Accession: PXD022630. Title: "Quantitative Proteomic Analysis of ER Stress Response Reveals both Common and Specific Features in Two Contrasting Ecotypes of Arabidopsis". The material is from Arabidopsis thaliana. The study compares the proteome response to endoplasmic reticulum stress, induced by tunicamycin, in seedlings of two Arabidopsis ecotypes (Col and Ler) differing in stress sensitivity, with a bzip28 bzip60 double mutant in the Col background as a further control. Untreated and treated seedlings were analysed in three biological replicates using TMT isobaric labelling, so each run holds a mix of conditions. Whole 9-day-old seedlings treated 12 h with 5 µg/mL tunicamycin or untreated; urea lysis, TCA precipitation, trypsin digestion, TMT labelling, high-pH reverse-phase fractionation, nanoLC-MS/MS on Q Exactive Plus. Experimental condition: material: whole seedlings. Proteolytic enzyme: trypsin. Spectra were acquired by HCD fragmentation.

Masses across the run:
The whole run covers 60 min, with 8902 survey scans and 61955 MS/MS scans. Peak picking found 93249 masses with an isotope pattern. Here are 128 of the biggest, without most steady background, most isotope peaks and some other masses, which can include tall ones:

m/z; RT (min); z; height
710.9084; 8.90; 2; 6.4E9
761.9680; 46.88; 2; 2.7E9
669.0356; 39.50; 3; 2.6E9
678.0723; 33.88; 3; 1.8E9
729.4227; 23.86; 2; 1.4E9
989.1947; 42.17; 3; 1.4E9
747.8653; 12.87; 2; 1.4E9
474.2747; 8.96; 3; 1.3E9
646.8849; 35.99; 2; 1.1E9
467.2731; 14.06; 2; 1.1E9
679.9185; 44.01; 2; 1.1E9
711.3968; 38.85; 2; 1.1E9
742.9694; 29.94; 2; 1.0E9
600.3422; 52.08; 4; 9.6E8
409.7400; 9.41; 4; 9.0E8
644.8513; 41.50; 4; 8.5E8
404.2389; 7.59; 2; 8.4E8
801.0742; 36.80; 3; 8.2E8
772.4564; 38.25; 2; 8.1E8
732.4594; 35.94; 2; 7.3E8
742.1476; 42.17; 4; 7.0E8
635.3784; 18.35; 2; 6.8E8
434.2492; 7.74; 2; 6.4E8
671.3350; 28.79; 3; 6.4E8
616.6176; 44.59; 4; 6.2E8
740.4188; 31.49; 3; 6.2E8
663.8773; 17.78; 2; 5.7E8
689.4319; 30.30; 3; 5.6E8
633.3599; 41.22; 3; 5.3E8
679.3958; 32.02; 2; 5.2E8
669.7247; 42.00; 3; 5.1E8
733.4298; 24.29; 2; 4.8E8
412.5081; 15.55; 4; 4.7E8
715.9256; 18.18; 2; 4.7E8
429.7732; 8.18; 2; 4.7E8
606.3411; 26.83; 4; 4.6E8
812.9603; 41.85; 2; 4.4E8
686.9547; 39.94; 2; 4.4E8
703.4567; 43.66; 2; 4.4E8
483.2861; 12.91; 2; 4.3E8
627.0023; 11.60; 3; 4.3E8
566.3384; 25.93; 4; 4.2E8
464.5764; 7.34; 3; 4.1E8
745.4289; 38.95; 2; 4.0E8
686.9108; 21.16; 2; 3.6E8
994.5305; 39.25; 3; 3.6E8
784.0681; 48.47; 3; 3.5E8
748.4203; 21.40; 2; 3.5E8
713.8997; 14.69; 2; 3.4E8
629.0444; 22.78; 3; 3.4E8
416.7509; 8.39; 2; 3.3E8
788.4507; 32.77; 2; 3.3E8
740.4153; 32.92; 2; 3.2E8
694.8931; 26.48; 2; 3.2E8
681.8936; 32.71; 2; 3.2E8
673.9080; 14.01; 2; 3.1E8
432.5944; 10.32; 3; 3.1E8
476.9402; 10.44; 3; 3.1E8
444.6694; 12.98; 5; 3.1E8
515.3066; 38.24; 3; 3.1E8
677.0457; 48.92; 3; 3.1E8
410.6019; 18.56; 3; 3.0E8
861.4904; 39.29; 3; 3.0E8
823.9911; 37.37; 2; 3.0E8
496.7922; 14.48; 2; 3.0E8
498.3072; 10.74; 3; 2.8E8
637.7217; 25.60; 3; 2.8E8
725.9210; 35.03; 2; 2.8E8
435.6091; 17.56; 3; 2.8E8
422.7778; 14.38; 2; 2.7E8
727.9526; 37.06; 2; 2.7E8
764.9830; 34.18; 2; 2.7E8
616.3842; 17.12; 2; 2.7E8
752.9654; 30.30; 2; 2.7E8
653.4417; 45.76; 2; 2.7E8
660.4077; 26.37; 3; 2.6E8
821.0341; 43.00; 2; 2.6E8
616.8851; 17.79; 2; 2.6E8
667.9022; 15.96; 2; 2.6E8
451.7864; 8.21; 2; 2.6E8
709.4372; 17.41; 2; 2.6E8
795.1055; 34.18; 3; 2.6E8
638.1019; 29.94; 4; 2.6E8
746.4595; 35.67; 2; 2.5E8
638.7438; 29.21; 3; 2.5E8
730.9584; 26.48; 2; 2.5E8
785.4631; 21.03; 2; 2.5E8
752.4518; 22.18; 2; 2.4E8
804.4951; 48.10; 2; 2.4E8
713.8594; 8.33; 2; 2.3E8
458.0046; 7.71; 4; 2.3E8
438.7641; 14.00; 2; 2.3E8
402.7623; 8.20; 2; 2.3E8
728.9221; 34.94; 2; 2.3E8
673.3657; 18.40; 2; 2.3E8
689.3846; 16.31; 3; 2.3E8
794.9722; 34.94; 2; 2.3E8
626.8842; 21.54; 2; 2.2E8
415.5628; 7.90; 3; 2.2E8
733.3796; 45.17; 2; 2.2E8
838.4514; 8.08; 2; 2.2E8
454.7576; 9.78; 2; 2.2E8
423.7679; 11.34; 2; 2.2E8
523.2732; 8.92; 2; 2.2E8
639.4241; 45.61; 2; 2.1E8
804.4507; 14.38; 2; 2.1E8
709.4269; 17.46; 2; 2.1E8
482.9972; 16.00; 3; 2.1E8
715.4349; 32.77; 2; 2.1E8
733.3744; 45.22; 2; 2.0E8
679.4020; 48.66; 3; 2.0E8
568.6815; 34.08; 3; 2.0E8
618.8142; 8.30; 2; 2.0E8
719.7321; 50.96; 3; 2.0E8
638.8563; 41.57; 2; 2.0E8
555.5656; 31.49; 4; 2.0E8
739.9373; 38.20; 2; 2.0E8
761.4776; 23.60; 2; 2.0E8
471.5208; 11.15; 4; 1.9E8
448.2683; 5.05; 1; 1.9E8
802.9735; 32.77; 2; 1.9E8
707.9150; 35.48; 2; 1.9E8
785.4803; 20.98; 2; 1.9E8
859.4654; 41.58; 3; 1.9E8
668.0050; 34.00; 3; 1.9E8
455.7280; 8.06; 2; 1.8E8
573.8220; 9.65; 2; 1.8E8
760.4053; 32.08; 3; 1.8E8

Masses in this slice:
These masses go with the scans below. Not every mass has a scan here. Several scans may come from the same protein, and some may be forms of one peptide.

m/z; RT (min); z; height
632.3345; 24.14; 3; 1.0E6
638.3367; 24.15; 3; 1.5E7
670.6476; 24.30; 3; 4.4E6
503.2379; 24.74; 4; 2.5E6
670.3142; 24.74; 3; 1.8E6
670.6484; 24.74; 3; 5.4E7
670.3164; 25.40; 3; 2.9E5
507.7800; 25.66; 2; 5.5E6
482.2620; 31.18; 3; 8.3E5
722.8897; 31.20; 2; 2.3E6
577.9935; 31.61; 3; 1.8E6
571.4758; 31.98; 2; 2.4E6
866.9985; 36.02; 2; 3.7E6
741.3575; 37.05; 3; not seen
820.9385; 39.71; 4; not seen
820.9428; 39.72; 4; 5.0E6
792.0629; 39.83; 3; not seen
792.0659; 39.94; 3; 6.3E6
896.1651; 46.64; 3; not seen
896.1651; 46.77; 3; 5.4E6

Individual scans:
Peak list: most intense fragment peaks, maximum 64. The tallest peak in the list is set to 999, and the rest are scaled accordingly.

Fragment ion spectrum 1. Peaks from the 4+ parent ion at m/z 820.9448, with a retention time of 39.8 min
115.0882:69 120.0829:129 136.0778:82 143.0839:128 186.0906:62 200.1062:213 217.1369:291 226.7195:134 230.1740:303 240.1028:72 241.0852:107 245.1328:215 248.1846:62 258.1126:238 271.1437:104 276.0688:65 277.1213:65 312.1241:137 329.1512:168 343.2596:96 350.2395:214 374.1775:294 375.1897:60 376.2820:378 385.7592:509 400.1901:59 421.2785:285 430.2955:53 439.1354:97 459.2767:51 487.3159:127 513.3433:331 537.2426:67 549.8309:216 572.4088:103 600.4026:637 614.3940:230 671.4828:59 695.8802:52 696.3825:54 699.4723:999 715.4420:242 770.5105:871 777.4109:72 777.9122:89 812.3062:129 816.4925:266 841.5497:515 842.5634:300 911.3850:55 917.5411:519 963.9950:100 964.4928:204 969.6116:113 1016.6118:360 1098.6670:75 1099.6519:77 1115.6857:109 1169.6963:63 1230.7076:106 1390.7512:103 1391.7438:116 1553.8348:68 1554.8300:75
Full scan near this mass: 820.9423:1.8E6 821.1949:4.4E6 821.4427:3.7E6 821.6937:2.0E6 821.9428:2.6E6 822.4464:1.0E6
First choice: (tmt)-ISGLVAAQEAANPFEYC(cam)DVVTTTTHK(tmt) - near certain, 99%
Interpreted peaks: 115.0882 (internal-AA-CO) | 120.0829 (Imm-F) | 136.0778 (Imm-Y) | 143.0839 (internal-AA) | 186.0906 (internal-AN) | 200.1062 (internal-AQ) | 217.1369 (internal-PF-CO) | 230.1740 (whole tag) | 240.1028 (internal-QE-H2O) | 245.1328 (internal-PF) | 258.1126 (internal-QE) | 271.1437 (internal-AAQ) | 276.0688 (internal-C(cam)D) | 277.1213 (internal-FE) | 329.1512 (internal-AQE) | 343.2596 (b1) | 374.1775 (internal-PFE) | 376.2820 (y1) | 400.1901 (internal-AAQE) | 430.2955 (b2) | 439.1354 (internal-YC(cam)D) | 459.2767 (y6++) | 487.3159 (b3) | 513.3433 (y2) | 537.2426 (internal-PFEY) | 549.8309 (y8-NH3++) | 572.4088 (a4) | 600.4026 (b4) | 614.3940 (y3) | 671.4828 (a5) | 695.8802 (y10++) | 696.3825 (y10++ iso1) | 699.4723 (b5) | 715.4420 (y4) | 770.5105 (b6) | 777.4109 (y11++) | 777.9122 (y11++ iso1) | 812.3062 (internal-PFEYC(cam)D) | 816.4925 (y5) | 841.5497 (b7) | 842.5634 (b7 iso1) | 917.5411 (y6) | 963.9950 (y14++) | 964.4928 (y14++ iso1) | 969.6116 (b8) | 1016.6118 (y7) | 1115.6857 (y8) | 1169.6963 (b10) | 1230.7076 (y9) | 1390.7512 (y10) | 1391.7438 (y10 iso1)

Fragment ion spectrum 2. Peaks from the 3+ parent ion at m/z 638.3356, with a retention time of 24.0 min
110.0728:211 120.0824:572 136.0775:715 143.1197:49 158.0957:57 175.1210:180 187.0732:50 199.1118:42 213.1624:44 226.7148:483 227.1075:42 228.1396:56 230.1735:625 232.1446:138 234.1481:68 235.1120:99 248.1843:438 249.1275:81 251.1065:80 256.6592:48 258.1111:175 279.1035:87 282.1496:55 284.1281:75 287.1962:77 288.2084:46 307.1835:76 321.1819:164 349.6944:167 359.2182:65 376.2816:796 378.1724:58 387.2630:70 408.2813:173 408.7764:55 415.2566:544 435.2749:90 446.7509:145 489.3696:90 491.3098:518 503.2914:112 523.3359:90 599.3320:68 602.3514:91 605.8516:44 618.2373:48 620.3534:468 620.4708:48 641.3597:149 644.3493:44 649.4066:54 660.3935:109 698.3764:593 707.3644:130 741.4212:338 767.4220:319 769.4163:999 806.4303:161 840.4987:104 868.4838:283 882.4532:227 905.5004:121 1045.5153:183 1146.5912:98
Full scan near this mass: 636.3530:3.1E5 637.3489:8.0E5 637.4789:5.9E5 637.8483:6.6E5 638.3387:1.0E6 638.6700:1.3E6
First choice: (tmt)-GQPEGAVYDFEDK(tmt) - near certain, 99%
Interpreted peaks: 120.0824 (Imm-F) | 136.0775 (Imm-Y) | 187.0732 (internal-EG) | 199.1118 (internal-PE-CO) | 227.1075 (internal-PE) | 228.1396 (internal-GAV) | 230.1735 (whole tag) | 251.1065 (internal-YD-CO) | 258.1111 (internal-EGA) | 279.1035 (internal-YD) | 284.1281 (internal-PEG) | 287.1962 (b1) | 376.2816 (y1) | 378.1724 (internal-VYD) | 387.2630 (a2) | 415.2566 (b2) | 491.3098 (y2) | 602.3514 (y3-H2O) | 620.3534 (y3) | 641.3597 (b4) | 698.3764 (b5) | 741.4212 (a6) | 767.4220 (y4) | 769.4163 (b6) | 840.4987 (a7) | 868.4838 (b7) | 882.4532 (y5) | 1045.5153 (y6)

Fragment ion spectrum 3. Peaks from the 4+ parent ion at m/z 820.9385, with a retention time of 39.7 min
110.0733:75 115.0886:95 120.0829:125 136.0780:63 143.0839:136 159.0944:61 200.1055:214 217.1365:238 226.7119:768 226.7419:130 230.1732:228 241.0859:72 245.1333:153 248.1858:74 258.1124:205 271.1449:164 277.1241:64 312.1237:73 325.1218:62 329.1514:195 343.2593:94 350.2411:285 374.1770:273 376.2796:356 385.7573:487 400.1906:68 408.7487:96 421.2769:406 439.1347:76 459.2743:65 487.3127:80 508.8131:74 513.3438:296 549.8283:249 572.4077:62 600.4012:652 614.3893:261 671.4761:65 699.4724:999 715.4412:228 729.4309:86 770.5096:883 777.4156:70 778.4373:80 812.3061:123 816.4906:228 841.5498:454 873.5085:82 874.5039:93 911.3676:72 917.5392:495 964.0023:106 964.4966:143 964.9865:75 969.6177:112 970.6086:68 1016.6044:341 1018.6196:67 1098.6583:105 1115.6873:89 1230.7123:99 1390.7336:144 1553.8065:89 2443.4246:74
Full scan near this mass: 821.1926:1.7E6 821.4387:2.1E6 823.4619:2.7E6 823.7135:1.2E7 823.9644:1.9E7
Same precursor as scan 1 and at about the same time. Recurring here: that scan's y6, y6++, y7, y8, y9, y10, y11++ and y14++.
First choice: (tmt)-ISGLVAAQEAANPFEYC(cam)DVVTTTTHK(tmt) - near certain, 99%
Interpreted peaks: 110.0733 (Imm-H) | 115.0886 (internal-AA-CO) | 120.0829 (Imm-F) | 136.0780 (Imm-Y) | 143.0839 (internal-AA) | 200.1055 (internal-AQ) | 217.1365 (internal-PF-CO) | 230.1732 (whole tag) | 245.1333 (internal-PF) | 258.1124 (internal-QE) | 271.1449 (internal-AAQ) | 277.1241 (internal-FE) | 329.1514 (internal-AQE) | 343.2593 (b1) | 374.1770 (internal-PFE) | 376.2796 (y1) | 400.1906 (internal-AAQE) | 408.7487 (y5++) | 439.1347 (internal-YC(cam)D) | 459.2743 (y6++) | 487.3127 (b3) | 508.8131 (y7++) | 513.3438 (y2) | 549.8283 (y8-NH3++) | 572.4077 (a4) | 600.4012 (b4) | 614.3893 (y3) | 671.4761 (a5) | 699.4724 (b5) | 715.4412 (y4) | 770.5096 (b6) | 777.4156 (y11++) | 812.3061 (internal-PFEYC(cam)D) | 816.4906 (y5) | 841.5498 (b7) | 917.5392 (y6) | 964.0023 (y14++) | 964.4966 (y14++ iso1) | 964.9865 (y14++ iso2) | 969.6177 (b8) | 970.6086 (b8 iso1) | 1016.6044 (y7) | 1098.6583 (b9) | 1115.6873 (y8) | 1230.7123 (y9) | 1390.7336 (y10) | 1553.8065 (y11)

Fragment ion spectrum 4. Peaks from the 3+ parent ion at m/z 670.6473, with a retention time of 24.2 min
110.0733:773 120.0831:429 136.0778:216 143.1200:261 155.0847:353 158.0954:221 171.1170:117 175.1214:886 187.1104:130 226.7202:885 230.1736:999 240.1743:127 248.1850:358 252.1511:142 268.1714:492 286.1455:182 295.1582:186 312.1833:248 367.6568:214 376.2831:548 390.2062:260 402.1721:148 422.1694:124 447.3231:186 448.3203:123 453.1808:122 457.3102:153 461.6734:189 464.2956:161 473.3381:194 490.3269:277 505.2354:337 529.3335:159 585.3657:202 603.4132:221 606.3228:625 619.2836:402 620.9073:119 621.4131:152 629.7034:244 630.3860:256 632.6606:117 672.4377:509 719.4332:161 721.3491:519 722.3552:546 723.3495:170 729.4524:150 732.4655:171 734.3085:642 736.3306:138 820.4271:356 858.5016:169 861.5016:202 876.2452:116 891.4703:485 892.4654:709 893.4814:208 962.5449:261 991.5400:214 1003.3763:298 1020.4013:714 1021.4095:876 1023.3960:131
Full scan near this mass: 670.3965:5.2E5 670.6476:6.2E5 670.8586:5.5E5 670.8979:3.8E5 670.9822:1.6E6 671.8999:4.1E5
First choice: (tmt)-C(cam)N(deam)NDNGDVAVDFFHR - very likely, 85%; alternatively (tmt)-C(cam)NN(deam)DNGDVAVDFFHR - long shot, 10%
Same sequence; the site is what is uncertain.
Interpreted peaks for the leading candidate: 110.0733 (Imm-H) | 120.0831 (Imm-F) | 158.0954 (y1-NH3) | 175.1214 (y1) | 230.1736 (whole tag) | 286.1455 (internal-DVA) | 295.1582 (y2-NH3) | 312.1833 (y2) | 390.2062 (b1) | 505.2354 (b2) | 606.3228 (y4) | 619.2836 (b3) | 721.3491 (y5) | 734.3085 (b4) | 820.4271 (y6) | 891.4703 (y7) | 1003.3763 (b7-NH3) | 1020.4013 (b7) | 1021.4095 (b7 iso1)

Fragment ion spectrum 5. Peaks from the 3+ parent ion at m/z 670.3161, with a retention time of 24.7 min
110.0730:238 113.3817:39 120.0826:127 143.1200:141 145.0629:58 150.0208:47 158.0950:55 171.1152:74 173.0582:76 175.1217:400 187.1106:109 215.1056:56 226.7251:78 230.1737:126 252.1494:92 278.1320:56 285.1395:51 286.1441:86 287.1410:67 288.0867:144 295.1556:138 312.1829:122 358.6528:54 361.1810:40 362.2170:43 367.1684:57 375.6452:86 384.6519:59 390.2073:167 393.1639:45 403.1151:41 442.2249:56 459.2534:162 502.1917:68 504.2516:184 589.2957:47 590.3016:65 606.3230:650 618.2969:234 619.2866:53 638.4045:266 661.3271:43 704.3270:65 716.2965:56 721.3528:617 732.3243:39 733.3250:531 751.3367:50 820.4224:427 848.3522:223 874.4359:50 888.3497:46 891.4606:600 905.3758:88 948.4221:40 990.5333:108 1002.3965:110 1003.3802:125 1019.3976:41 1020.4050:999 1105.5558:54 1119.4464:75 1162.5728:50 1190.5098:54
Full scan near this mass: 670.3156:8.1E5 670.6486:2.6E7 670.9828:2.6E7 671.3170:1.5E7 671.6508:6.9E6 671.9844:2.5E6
Relative to scan 4, the neutral mass is about 0.99 Da lighter. Recurring here: scan 4's b1, y1, y2, y4, y5, y6 and y7. Moved by the same mass: that scan's b2 to 504.2516, b3 to 618.2969, b4 to 733.3250.
First choice: (tmt)-C(cam)NNDNGDVAVDFFHR - near certain, 99%
Interpreted peaks: 110.0730 (Imm-H) | 120.0826 (Imm-F) | 143.1200 (internal-VA-CO) | 145.0629 (internal-GD-CO) | 158.0950 (y1-NH3) | 171.1152 (internal-VA) | 173.0582 (internal-GD) | 175.1217 (y1) | 187.1106 (internal-DV-CO) | 215.1056 (internal-DV) | 230.1737 (whole tag) | 285.1395 (internal-FH) | 286.1441 (internal-DVA) | 295.1556 (y2-NH3) | 312.1829 (y2) | 361.1810 (y5++) | 390.2073 (b1) | 442.2249 (y3-NH3) | 459.2534 (y3) | 504.2516 (b2) | 589.2957 (y4-NH3) | 590.3016 (a3) | 606.3230 (y4) | 618.2969 (b3) | 704.3270 (y5-NH3) | 716.2965 (b4-NH3) | 721.3528 (y5) | 733.3250 (b4) | 820.4224 (y6) | 874.4359 (y7-NH3) | 891.4606 (y7) | 990.5333 (y8) | 1002.3965 (b7-NH3) | 1105.5558 (y9) | 1162.5728 (y10)

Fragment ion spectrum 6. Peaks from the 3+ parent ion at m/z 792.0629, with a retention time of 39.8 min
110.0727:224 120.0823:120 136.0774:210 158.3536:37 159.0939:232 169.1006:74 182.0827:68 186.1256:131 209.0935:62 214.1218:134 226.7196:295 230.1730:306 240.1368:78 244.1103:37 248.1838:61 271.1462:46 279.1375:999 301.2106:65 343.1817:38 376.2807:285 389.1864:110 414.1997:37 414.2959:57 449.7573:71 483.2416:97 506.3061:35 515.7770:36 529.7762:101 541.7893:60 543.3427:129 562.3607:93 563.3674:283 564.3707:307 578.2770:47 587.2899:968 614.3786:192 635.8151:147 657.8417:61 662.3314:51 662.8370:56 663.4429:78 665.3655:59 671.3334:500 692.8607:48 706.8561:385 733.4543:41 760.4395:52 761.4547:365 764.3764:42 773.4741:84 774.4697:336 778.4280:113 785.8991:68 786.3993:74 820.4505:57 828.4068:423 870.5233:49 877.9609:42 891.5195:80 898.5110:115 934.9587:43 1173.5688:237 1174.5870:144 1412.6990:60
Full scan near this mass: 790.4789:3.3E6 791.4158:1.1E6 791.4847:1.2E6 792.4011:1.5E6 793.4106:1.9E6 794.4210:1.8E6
First choice: (tmt)-ALEAFHC(cam)DPAAWGVNVQPY - near certain, 99%
Interpreted peaks: 110.0727 (Imm-H) | 120.0823 (Imm-F) | 136.0774 (Imm-Y) | 159.0939 (Imm-W) | 169.1006 (internal-PA) | 182.0827 (y1) | 186.1256 (internal-VN-CO) | 214.1218 (internal-VN) | 230.1730 (whole tag) | 240.1368 (internal-PAA) | 244.1103 (internal-WG) | 271.1462 (internal-GVN) | 279.1375 (y2) | 301.2106 (b1) | 343.1817 (internal-WGV) | 389.1864 (y3-H2O) | 414.2959 (b2) | 449.7573 (b6++) | 483.2416 (internal-PAAWG) | 529.7762 (b7++) | 543.3427 (b3) | 578.2770 (b8-H2O++) | 587.2899 (b8++) | 614.3786 (b4) | 635.8151 (b9++) | 662.3314 (b10-H2O++) | 662.8370 (b10-H2O++ iso1) | 671.3334 (b10++) | 706.8561 (b11++) | 733.4543 (a5) | 761.4547 (b5) | 828.4068 (b13++) | 870.5233 (a6) | 898.5110 (b6) | 934.9587 (b15++) | 1173.5688 (b8) | 1174.5870 (b8 iso1) | 1412.6990 (b11)

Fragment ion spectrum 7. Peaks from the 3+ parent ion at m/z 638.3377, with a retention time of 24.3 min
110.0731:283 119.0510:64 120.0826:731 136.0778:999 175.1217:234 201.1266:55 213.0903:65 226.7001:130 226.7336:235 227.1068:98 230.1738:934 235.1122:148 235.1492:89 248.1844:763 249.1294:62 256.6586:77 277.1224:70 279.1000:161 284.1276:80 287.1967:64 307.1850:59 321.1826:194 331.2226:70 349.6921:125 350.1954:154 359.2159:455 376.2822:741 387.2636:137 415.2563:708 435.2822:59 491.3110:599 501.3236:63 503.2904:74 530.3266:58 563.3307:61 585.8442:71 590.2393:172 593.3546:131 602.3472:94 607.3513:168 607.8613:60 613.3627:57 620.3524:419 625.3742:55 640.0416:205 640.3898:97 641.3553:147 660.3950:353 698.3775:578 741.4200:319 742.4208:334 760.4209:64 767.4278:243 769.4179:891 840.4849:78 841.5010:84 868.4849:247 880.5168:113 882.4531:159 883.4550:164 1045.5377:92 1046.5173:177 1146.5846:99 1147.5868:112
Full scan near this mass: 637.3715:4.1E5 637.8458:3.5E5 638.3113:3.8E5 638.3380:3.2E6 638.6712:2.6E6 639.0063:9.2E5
Same precursor as scan 2 and at about the same time. The peaks in common include scan 2's b5, b6, b7, y1, y2, y3, y4 and y5.
First choice: (tmt)-GQPEGAVYDFEDK(tmt) - near certain, 99%
Interpreted peaks: 120.0826 (Imm-F) | 136.0778 (Imm-Y) | 227.1068 (internal-PE) | 230.1738 (whole tag) | 249.1294 (internal-FE-CO) | 277.1224 (internal-FE) | 279.1000 (internal-YD) | 284.1276 (internal-PEG) | 287.1967 (b1) | 376.2822 (y1) | 387.2636 (a2) | 415.2563 (b2) | 491.3110 (y2) | 602.3472 (y3-H2O) | 613.3627 (a4) | 620.3524 (y3) | 641.3553 (b4) | 698.3775 (b5) | 741.4200 (a6) | 767.4278 (y4) | 769.4179 (b6) | 840.4849 (a7) | 841.5010 (a7 iso1) | 868.4849 (b7) | 882.4531 (y5) | 883.4550 (y5 iso1) | 1146.5846 (b9) | 1147.5868 (b9 iso1)

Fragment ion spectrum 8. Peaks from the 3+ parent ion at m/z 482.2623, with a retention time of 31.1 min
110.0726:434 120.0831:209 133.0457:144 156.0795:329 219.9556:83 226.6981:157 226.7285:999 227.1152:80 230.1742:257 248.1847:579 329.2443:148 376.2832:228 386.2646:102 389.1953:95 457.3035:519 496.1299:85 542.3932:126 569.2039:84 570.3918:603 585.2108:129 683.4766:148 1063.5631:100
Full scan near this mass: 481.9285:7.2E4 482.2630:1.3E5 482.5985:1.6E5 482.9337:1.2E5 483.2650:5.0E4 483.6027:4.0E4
First choice: (tmt)-VGALLLC(cam)DM(ox)AH - near certain, 99%
Interpreted peaks: 110.0726 (Imm-H) | 133.0457 (Imm-C(cam)) | 156.0795 (y1) | 227.1152 (y2) | 230.1742 (whole tag) | 329.2443 (b1) | 386.2646 (b2) | 457.3035 (b3) | 542.3932 (a4) | 570.3918 (b4) | 585.2108 (y5-CH4SO) | 683.4766 (b5)

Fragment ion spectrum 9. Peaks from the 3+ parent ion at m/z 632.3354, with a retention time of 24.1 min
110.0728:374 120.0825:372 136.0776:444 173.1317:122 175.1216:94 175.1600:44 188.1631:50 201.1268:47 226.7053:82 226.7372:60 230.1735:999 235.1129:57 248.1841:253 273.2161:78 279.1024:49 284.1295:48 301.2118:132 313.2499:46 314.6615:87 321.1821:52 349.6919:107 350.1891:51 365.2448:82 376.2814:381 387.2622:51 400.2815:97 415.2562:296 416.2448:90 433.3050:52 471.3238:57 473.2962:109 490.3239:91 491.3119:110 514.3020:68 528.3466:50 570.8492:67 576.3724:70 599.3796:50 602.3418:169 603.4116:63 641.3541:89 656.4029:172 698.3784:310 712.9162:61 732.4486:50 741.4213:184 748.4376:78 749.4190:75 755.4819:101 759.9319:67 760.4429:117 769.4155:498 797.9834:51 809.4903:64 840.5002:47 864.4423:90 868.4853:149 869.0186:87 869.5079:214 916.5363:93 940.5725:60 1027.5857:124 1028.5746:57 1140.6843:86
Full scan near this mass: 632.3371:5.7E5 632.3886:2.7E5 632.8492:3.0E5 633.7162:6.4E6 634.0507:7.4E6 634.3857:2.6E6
Relative to scan 2, this peptide measures about 18.00 Da lighter. Recurring here: scan 2's b2, b4, b5, b6, b7, y1 and y2. Moved by the same mass: scan 2's y3 to 602.3418, y4 to 749.4190, y5 to 864.4423.
First choice: (tmt)-GQPEGAVYDFE(-h2o)DK(tmt) - likely, 65%; alternatively (tmt)-GQPEGAVYDFED(-h2o)K(tmt) - long shot, 20%; alternatively something unlisted - long shot, 15%
Same sequence; the site is what is uncertain.
Interpreted peaks for the leading candidate: 120.0825 (Imm-F) | 136.0776 (Imm-Y) | 230.1735 (whole tag) | 284.1295 (internal-PEG) | 376.2814 (y1) | 387.2622 (a2) | 415.2562 (b2) | 473.2962 (y2-H2O) | 491.3119 (y2) | 602.3418 (y3) | 641.3541 (b4) | 698.3784 (b5) | 741.4213 (a6) | 749.4190 (y4) | 769.4155 (b6) | 840.5002 (a7) | 864.4423 (y5) | 868.4853 (b7)

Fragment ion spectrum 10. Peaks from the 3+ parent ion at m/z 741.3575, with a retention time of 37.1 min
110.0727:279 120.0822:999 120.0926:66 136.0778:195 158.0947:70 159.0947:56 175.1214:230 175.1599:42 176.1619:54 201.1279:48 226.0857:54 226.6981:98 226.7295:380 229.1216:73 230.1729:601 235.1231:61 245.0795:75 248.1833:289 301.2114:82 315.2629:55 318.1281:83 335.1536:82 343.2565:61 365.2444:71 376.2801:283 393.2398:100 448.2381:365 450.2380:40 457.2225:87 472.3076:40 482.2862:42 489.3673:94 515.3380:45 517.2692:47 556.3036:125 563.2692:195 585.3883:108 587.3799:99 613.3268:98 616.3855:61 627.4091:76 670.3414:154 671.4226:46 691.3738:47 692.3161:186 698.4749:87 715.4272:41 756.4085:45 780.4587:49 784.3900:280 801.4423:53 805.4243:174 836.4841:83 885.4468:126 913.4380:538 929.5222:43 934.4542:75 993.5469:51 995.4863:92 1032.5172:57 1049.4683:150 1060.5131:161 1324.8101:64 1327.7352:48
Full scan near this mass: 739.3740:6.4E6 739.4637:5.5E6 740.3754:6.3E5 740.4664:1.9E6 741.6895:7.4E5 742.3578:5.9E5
First choice: (tmt)-YYGGNEFIDEIEN(deam)LC(cam)R - near certain, 99%
Interpreted peaks: 120.0822 (Imm-F) | 136.0778 (Imm-Y) | 158.0947 (y1-NH3) | 175.1214 (y1) | 201.1279 (internal-ID-CO) | 229.1216 (internal-ID) | 230.1729 (whole tag) | 245.0795 (internal-DE) | 318.1281 (y2-NH3) | 335.1536 (y2) | 365.2444 (a1) | 393.2398 (b1) | 448.2381 (y3) | 556.3036 (b2) | 563.2692 (y4) | 613.3268 (b3) | 670.3414 (b4) | 692.3161 (y5) | 756.4085 (a5) | 784.3900 (b5) | 885.4468 (a6) | 913.4380 (b6) | 934.4542 (y7) | 1032.5172 (a7) | 1049.4683 (y8) | 1060.5131 (b7)

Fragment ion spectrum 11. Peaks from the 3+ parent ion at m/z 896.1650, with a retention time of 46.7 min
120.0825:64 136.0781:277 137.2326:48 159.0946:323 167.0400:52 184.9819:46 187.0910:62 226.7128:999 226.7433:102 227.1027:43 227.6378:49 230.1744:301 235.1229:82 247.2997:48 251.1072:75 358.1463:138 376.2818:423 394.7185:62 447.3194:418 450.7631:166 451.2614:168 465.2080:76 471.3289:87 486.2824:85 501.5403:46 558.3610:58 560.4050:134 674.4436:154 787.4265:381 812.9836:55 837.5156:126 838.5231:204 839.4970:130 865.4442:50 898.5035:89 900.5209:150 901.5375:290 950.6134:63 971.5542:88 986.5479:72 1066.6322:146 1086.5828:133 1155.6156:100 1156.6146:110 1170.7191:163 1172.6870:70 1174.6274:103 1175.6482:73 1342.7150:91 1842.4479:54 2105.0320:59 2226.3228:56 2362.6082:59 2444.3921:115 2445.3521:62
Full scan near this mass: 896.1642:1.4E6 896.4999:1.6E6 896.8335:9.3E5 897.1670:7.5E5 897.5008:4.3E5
First choice: (tmt)-AGLSDNLADSVSYVDIYNLAK(tmt) - near certain, 99%
Interpreted peaks: 136.0781 (Imm-Y) | 230.1744 (whole tag) | 376.2818 (y1) | 447.3194 (y2) | 465.2080 (internal-SYVD) | 471.3289 (b3) | 558.3610 (b4) | 560.4050 (y3) | 674.4436 (y4) | 787.4265 (b6) | 837.5156 (y5) | 900.5209 (b7) | 950.6134 (y6) | 971.5542 (b8) | 1086.5828 (b9) | 1155.6156 (b10-H2O) | 1156.6146 (y19-NH3++)

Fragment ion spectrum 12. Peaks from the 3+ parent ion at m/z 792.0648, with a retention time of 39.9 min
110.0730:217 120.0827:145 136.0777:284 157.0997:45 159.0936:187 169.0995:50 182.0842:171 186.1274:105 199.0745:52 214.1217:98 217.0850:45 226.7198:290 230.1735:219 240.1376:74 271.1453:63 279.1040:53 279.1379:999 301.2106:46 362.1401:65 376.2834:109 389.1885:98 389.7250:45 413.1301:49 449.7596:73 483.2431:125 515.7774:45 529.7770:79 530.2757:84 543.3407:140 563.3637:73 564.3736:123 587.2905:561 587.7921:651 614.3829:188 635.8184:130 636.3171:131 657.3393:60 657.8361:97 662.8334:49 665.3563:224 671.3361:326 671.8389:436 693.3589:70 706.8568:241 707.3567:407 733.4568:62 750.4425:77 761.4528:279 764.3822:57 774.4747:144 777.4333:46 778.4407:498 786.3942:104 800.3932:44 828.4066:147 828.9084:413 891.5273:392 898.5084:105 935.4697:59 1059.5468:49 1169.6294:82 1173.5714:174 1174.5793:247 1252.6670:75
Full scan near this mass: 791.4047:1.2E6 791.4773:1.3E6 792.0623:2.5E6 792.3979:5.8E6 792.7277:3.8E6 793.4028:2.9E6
The same precursor as scan 6 and at about the same time. The peaks in common include that scan's b8, b8++, b9++, b10++, b11++, b13++, y1 and y2.
First choice: (tmt)-ALEAFHC(cam)DPAAWGVNVQPY - near certain, 99%
Interpreted peaks: 110.0730 (Imm-H) | 120.0827 (Imm-F) | 136.0777 (Imm-Y) | 157.0997 (internal-GV) | 159.0936 (Imm-W) | 169.0995 (internal-PA) | 182.0842 (y1) | 186.1274 (internal-VN-CO) | 214.1217 (internal-VN) | 230.1735 (whole tag) | 240.1376 (internal-PAA) | 271.1453 (internal-GVN) | 279.1379 (y2) | 301.2106 (b1) | 389.1885 (y3-H2O) | 413.1301 (internal-HC(cam)D) | 449.7596 (b6++) | 483.2431 (internal-PAAWG) | 529.7770 (b7++) | 530.2757 (b7++ iso1) | 543.3407 (b3) | 587.2905 (b8++) | 587.7921 (b8++ iso1) | 614.3829 (b4) | 635.8184 (b9++) | 636.3171 (b9++ iso1) | 671.3361 (b10++) | 671.8389 (b10++ iso1) | 706.8568 (b11++) | 707.3567 (b11++ iso1) | 733.4568 (a5) | 761.4528 (b5) | 786.3942 (precursor-NH3+++) | 828.4066 (b13++) | 898.5084 (b6) | 1173.5714 (b8) | 1174.5793 (b8 iso1)

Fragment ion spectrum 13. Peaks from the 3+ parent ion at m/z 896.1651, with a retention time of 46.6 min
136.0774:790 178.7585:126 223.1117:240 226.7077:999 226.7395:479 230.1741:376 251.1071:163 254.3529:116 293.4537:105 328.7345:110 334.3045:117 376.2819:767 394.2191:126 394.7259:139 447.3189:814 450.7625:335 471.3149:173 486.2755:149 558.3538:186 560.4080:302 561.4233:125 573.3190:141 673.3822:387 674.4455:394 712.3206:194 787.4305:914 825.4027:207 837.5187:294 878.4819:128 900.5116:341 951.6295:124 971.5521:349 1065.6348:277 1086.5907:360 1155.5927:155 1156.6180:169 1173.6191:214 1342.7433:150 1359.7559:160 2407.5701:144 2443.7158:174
Same precursor as scan 11 and at about the same time. Shared peaks include that scan's b7, b8, b9, y1, y2, y3, y4 and y5.
First choice: (tmt)-AGLSDNLADSVSYVDIYNLAK(tmt) - near certain, 99%
Interpreted peaks: 136.0774 (Imm-Y) | 223.1117 (internal-SY-CO) | 230.1741 (whole tag) | 251.1071 (internal-SY) | 376.2819 (y1) | 447.3189 (y2) | 471.3149 (b3) | 558.3538 (b4) | 560.4080 (y3) | 673.3822 (b5) | 674.4455 (y4) | 787.4305 (b6) | 837.5187 (y5) | 900.5116 (b7) | 971.5521 (b8) | 1065.6348 (y7) | 1086.5907 (b9) | 1155.5927 (b10-H2O) | 1156.6180 (y19-NH3++) | 1173.6191 (b10)

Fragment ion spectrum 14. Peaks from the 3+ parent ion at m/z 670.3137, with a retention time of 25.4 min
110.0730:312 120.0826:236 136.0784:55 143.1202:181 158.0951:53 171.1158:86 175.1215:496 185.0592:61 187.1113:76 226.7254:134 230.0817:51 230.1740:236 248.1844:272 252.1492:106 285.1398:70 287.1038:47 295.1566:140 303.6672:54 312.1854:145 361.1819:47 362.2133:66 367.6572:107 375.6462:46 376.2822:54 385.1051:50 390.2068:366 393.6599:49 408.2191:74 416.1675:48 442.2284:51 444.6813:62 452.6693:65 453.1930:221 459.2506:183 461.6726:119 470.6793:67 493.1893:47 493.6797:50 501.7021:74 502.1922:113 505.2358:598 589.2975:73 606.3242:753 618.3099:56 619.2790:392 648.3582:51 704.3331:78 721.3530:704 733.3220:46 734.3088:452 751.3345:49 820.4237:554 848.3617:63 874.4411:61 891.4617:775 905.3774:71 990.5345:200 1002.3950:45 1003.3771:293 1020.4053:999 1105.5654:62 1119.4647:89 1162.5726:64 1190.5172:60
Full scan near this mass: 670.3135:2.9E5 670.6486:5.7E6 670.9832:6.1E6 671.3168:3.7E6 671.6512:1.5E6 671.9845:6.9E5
Same precursor as scan 5. The peaks in common include that scan's y4, y5, y5++, y6, y7, y8, y9 and y10.
First choice: (tmt)-C(cam)NNDNGDVAVDFFHR - near certain, 99%
Interpreted peaks: 110.0730 (Imm-H) | 120.0826 (Imm-F) | 143.1202 (internal-VA-CO) | 158.0951 (y1-NH3) | 171.1158 (internal-VA) | 175.1215 (y1) | 230.0817 (internal-ND) | 230.1740 (whole tag) | 285.1398 (internal-FH) | 287.1038 (internal-DNG) | 295.1566 (y2-NH3) | 303.6672 (y4++) | 312.1854 (y2) | 361.1819 (y5++) | 362.2133 (a1) | 390.2068 (b1) | 442.2284 (y3-NH3) | 459.2506 (y3) | 589.2975 (y4-NH3) | 606.3242 (y4) | 618.3099 (b3) | 704.3331 (y5-NH3) | 721.3530 (y5) | 733.3220 (b4) | 820.4237 (y6) | 874.4411 (y7-NH3) | 891.4617 (y7) | 990.5345 (y8) | 1002.3950 (b7-NH3) | 1105.5654 (y9) | 1162.5726 (y10)

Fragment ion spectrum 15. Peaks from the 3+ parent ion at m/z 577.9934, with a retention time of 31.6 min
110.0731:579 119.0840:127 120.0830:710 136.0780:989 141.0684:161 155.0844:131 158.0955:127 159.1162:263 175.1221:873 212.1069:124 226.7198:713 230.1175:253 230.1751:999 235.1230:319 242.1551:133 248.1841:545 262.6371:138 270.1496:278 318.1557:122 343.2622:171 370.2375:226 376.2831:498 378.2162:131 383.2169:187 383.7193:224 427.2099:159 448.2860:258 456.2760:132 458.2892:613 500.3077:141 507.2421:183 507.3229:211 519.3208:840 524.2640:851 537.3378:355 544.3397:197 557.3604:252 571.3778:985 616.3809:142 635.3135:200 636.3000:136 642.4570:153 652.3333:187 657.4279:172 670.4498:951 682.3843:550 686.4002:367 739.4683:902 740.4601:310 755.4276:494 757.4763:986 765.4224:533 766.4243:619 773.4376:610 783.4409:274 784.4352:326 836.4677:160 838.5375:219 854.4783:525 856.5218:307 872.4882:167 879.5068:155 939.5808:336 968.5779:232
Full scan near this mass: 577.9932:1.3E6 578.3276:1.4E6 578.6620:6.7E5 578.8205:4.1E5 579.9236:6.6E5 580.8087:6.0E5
First choice: (tmt)-FAAYTALLQPHDR - near certain, 99%
Interpreted peaks: 110.0731 (Imm-H) | 120.0830 (Imm-F) | 136.0780 (Imm-Y) | 158.0955 (y1-NH3) | 175.1221 (y1) | 230.1751 (whole tag) | 262.6371 (y4++) | 318.1557 (y5-NH3++) | 383.2169 (y6++) | 427.2099 (y3) | 448.2860 (b2) | 507.2421 (y4-NH3) | 519.3208 (b3) | 524.2640 (y4) | 635.3135 (y5-NH3) | 652.3333 (y5) | 682.3843 (b4) | 765.4224 (y6) | 783.4409 (b5) | 836.4677 (b6-H2O) | 854.4783 (b6)

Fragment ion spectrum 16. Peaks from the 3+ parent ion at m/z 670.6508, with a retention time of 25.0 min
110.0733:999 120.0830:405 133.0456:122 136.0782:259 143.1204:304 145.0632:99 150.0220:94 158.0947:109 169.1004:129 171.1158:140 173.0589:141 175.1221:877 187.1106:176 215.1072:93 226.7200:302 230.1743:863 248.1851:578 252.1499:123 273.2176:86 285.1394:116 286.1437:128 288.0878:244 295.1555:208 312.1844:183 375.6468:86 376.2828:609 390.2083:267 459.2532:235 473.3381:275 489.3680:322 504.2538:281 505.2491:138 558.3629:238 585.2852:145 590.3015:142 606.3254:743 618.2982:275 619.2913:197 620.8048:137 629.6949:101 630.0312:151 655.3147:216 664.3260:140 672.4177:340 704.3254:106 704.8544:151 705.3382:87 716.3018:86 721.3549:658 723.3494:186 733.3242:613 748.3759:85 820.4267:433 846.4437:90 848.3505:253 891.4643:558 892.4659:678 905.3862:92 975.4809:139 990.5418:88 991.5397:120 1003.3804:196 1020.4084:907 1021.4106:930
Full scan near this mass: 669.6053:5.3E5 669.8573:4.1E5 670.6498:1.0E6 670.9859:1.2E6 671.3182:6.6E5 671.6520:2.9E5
Same precursor as scan 4. A modification may sit on another residue here, which would move the fragments between the two sites. Shared peaks include scan 4's b1, b7, y1, y2, y4, y5, y6 and y7.
First choice: (tmt)-C(cam)NNDN(deam)GDVAVDFFHR - near certain, 98%
Interpreted peaks: 110.0733 (Imm-H) | 120.0830 (Imm-F) | 133.0456 (Imm-C(cam)) | 143.1204 (internal-VA-CO) | 145.0632 (internal-N(deam)G-CO) | 158.0947 (y1-NH3) | 171.1158 (internal-VA) | 173.0589 (internal-N(deam)G) | 175.1221 (y1) | 187.1106 (internal-DV-CO) | 215.1072 (internal-DV) | 230.1743 (whole tag) | 285.1394 (internal-FH) | 286.1437 (internal-DVA) | 288.0878 (internal-DN(deam)G) | 295.1555 (y2-NH3) | 312.1844 (y2) | 390.2083 (b1) | 459.2532 (y3) | 504.2538 (b2) | 505.2491 (b2 iso1) | 590.3015 (a3) | 606.3254 (y4) | 618.2982 (b3) | 619.2913 (b3 iso1) | 704.3254 (y5-NH3) | 705.3382 (a4) | 716.3018 (b4-NH3) | 721.3549 (y5) | 733.3242 (b4) | 820.4267 (y6) | 848.3505 (b5) | 891.4643 (y7) | 905.3862 (b6) | 990.5418 (y8) | 1003.3804 (b7-NH3) | 1020.4084 (b7) | 1021.4106 (b7 iso1)

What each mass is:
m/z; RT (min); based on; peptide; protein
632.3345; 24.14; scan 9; (tmt)-GQPEGAVYDFE(-h2o)DK(tmt) (site uncertain); SHM4
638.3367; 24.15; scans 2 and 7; (tmt)-GQPEGAVYDFEDK(tmt); SHM4
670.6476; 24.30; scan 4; (tmt)-C(cam)N(deam)NDNGDVAVDFFHR (site uncertain); BGLU23
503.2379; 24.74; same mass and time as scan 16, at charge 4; (tmt)-C(cam)NNDN(deam)GDVAVDFFHR; BGLU23
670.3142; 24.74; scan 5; (tmt)-C(cam)NNDNGDVAVDFFHR; BGLU23
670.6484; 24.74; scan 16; (tmt)-C(cam)NNDN(deam)GDVAVDFFHR; BGLU23
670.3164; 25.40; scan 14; (tmt)-C(cam)NNDNGDVAVDFFHR; BGLU23
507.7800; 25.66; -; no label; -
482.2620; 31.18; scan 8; (tmt)-VGALLLC(cam)DM(ox)AH; SHM4
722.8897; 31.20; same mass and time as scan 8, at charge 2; (tmt)-VGALLLC(cam)DM(ox)AH; SHM4
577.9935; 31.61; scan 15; (tmt)-FAAYTALLQPHDR; SHM4 (or a close relative)
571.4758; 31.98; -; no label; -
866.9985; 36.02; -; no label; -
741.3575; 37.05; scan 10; (tmt)-YYGGNEFIDEIEN(deam)LC(cam)R; SHM4
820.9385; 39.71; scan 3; (tmt)-ISGLVAAQEAANPFEYC(cam)DVVTTTTHK(tmt); SHM4
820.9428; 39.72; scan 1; (tmt)-ISGLVAAQEAANPFEYC(cam)DVVTTTTHK(tmt); SHM4
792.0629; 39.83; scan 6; (tmt)-ALEAFHC(cam)DPAAWGVNVQPY; SHM4
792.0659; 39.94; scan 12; (tmt)-ALEAFHC(cam)DPAAWGVNVQPY; SHM4
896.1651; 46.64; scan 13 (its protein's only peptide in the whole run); (tmt)-AGLSDNLADSVSYVDIYNLAK(tmt); 7,8-dihydroneopterin aldolase (A0A178U7H3) (rests on one peptide)
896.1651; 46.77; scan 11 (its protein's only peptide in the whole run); (tmt)-AGLSDNLADSVSYVDIYNLAK(tmt); 7,8-dihydroneopterin aldolase (A0A178U7H3) (rests on one peptide)

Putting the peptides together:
- Scans 1, 2, 3, 6, 7, 8, 9, 10, 12 and 15: 6 peptides of Serine hydroxymethyltransferase 4 (SHM4, O23254). These scans cover residues 68-83, 86-104, 111-123, 208-244 and 266-278 of its 471 residues. 1 of the peptides could also come from a close relative.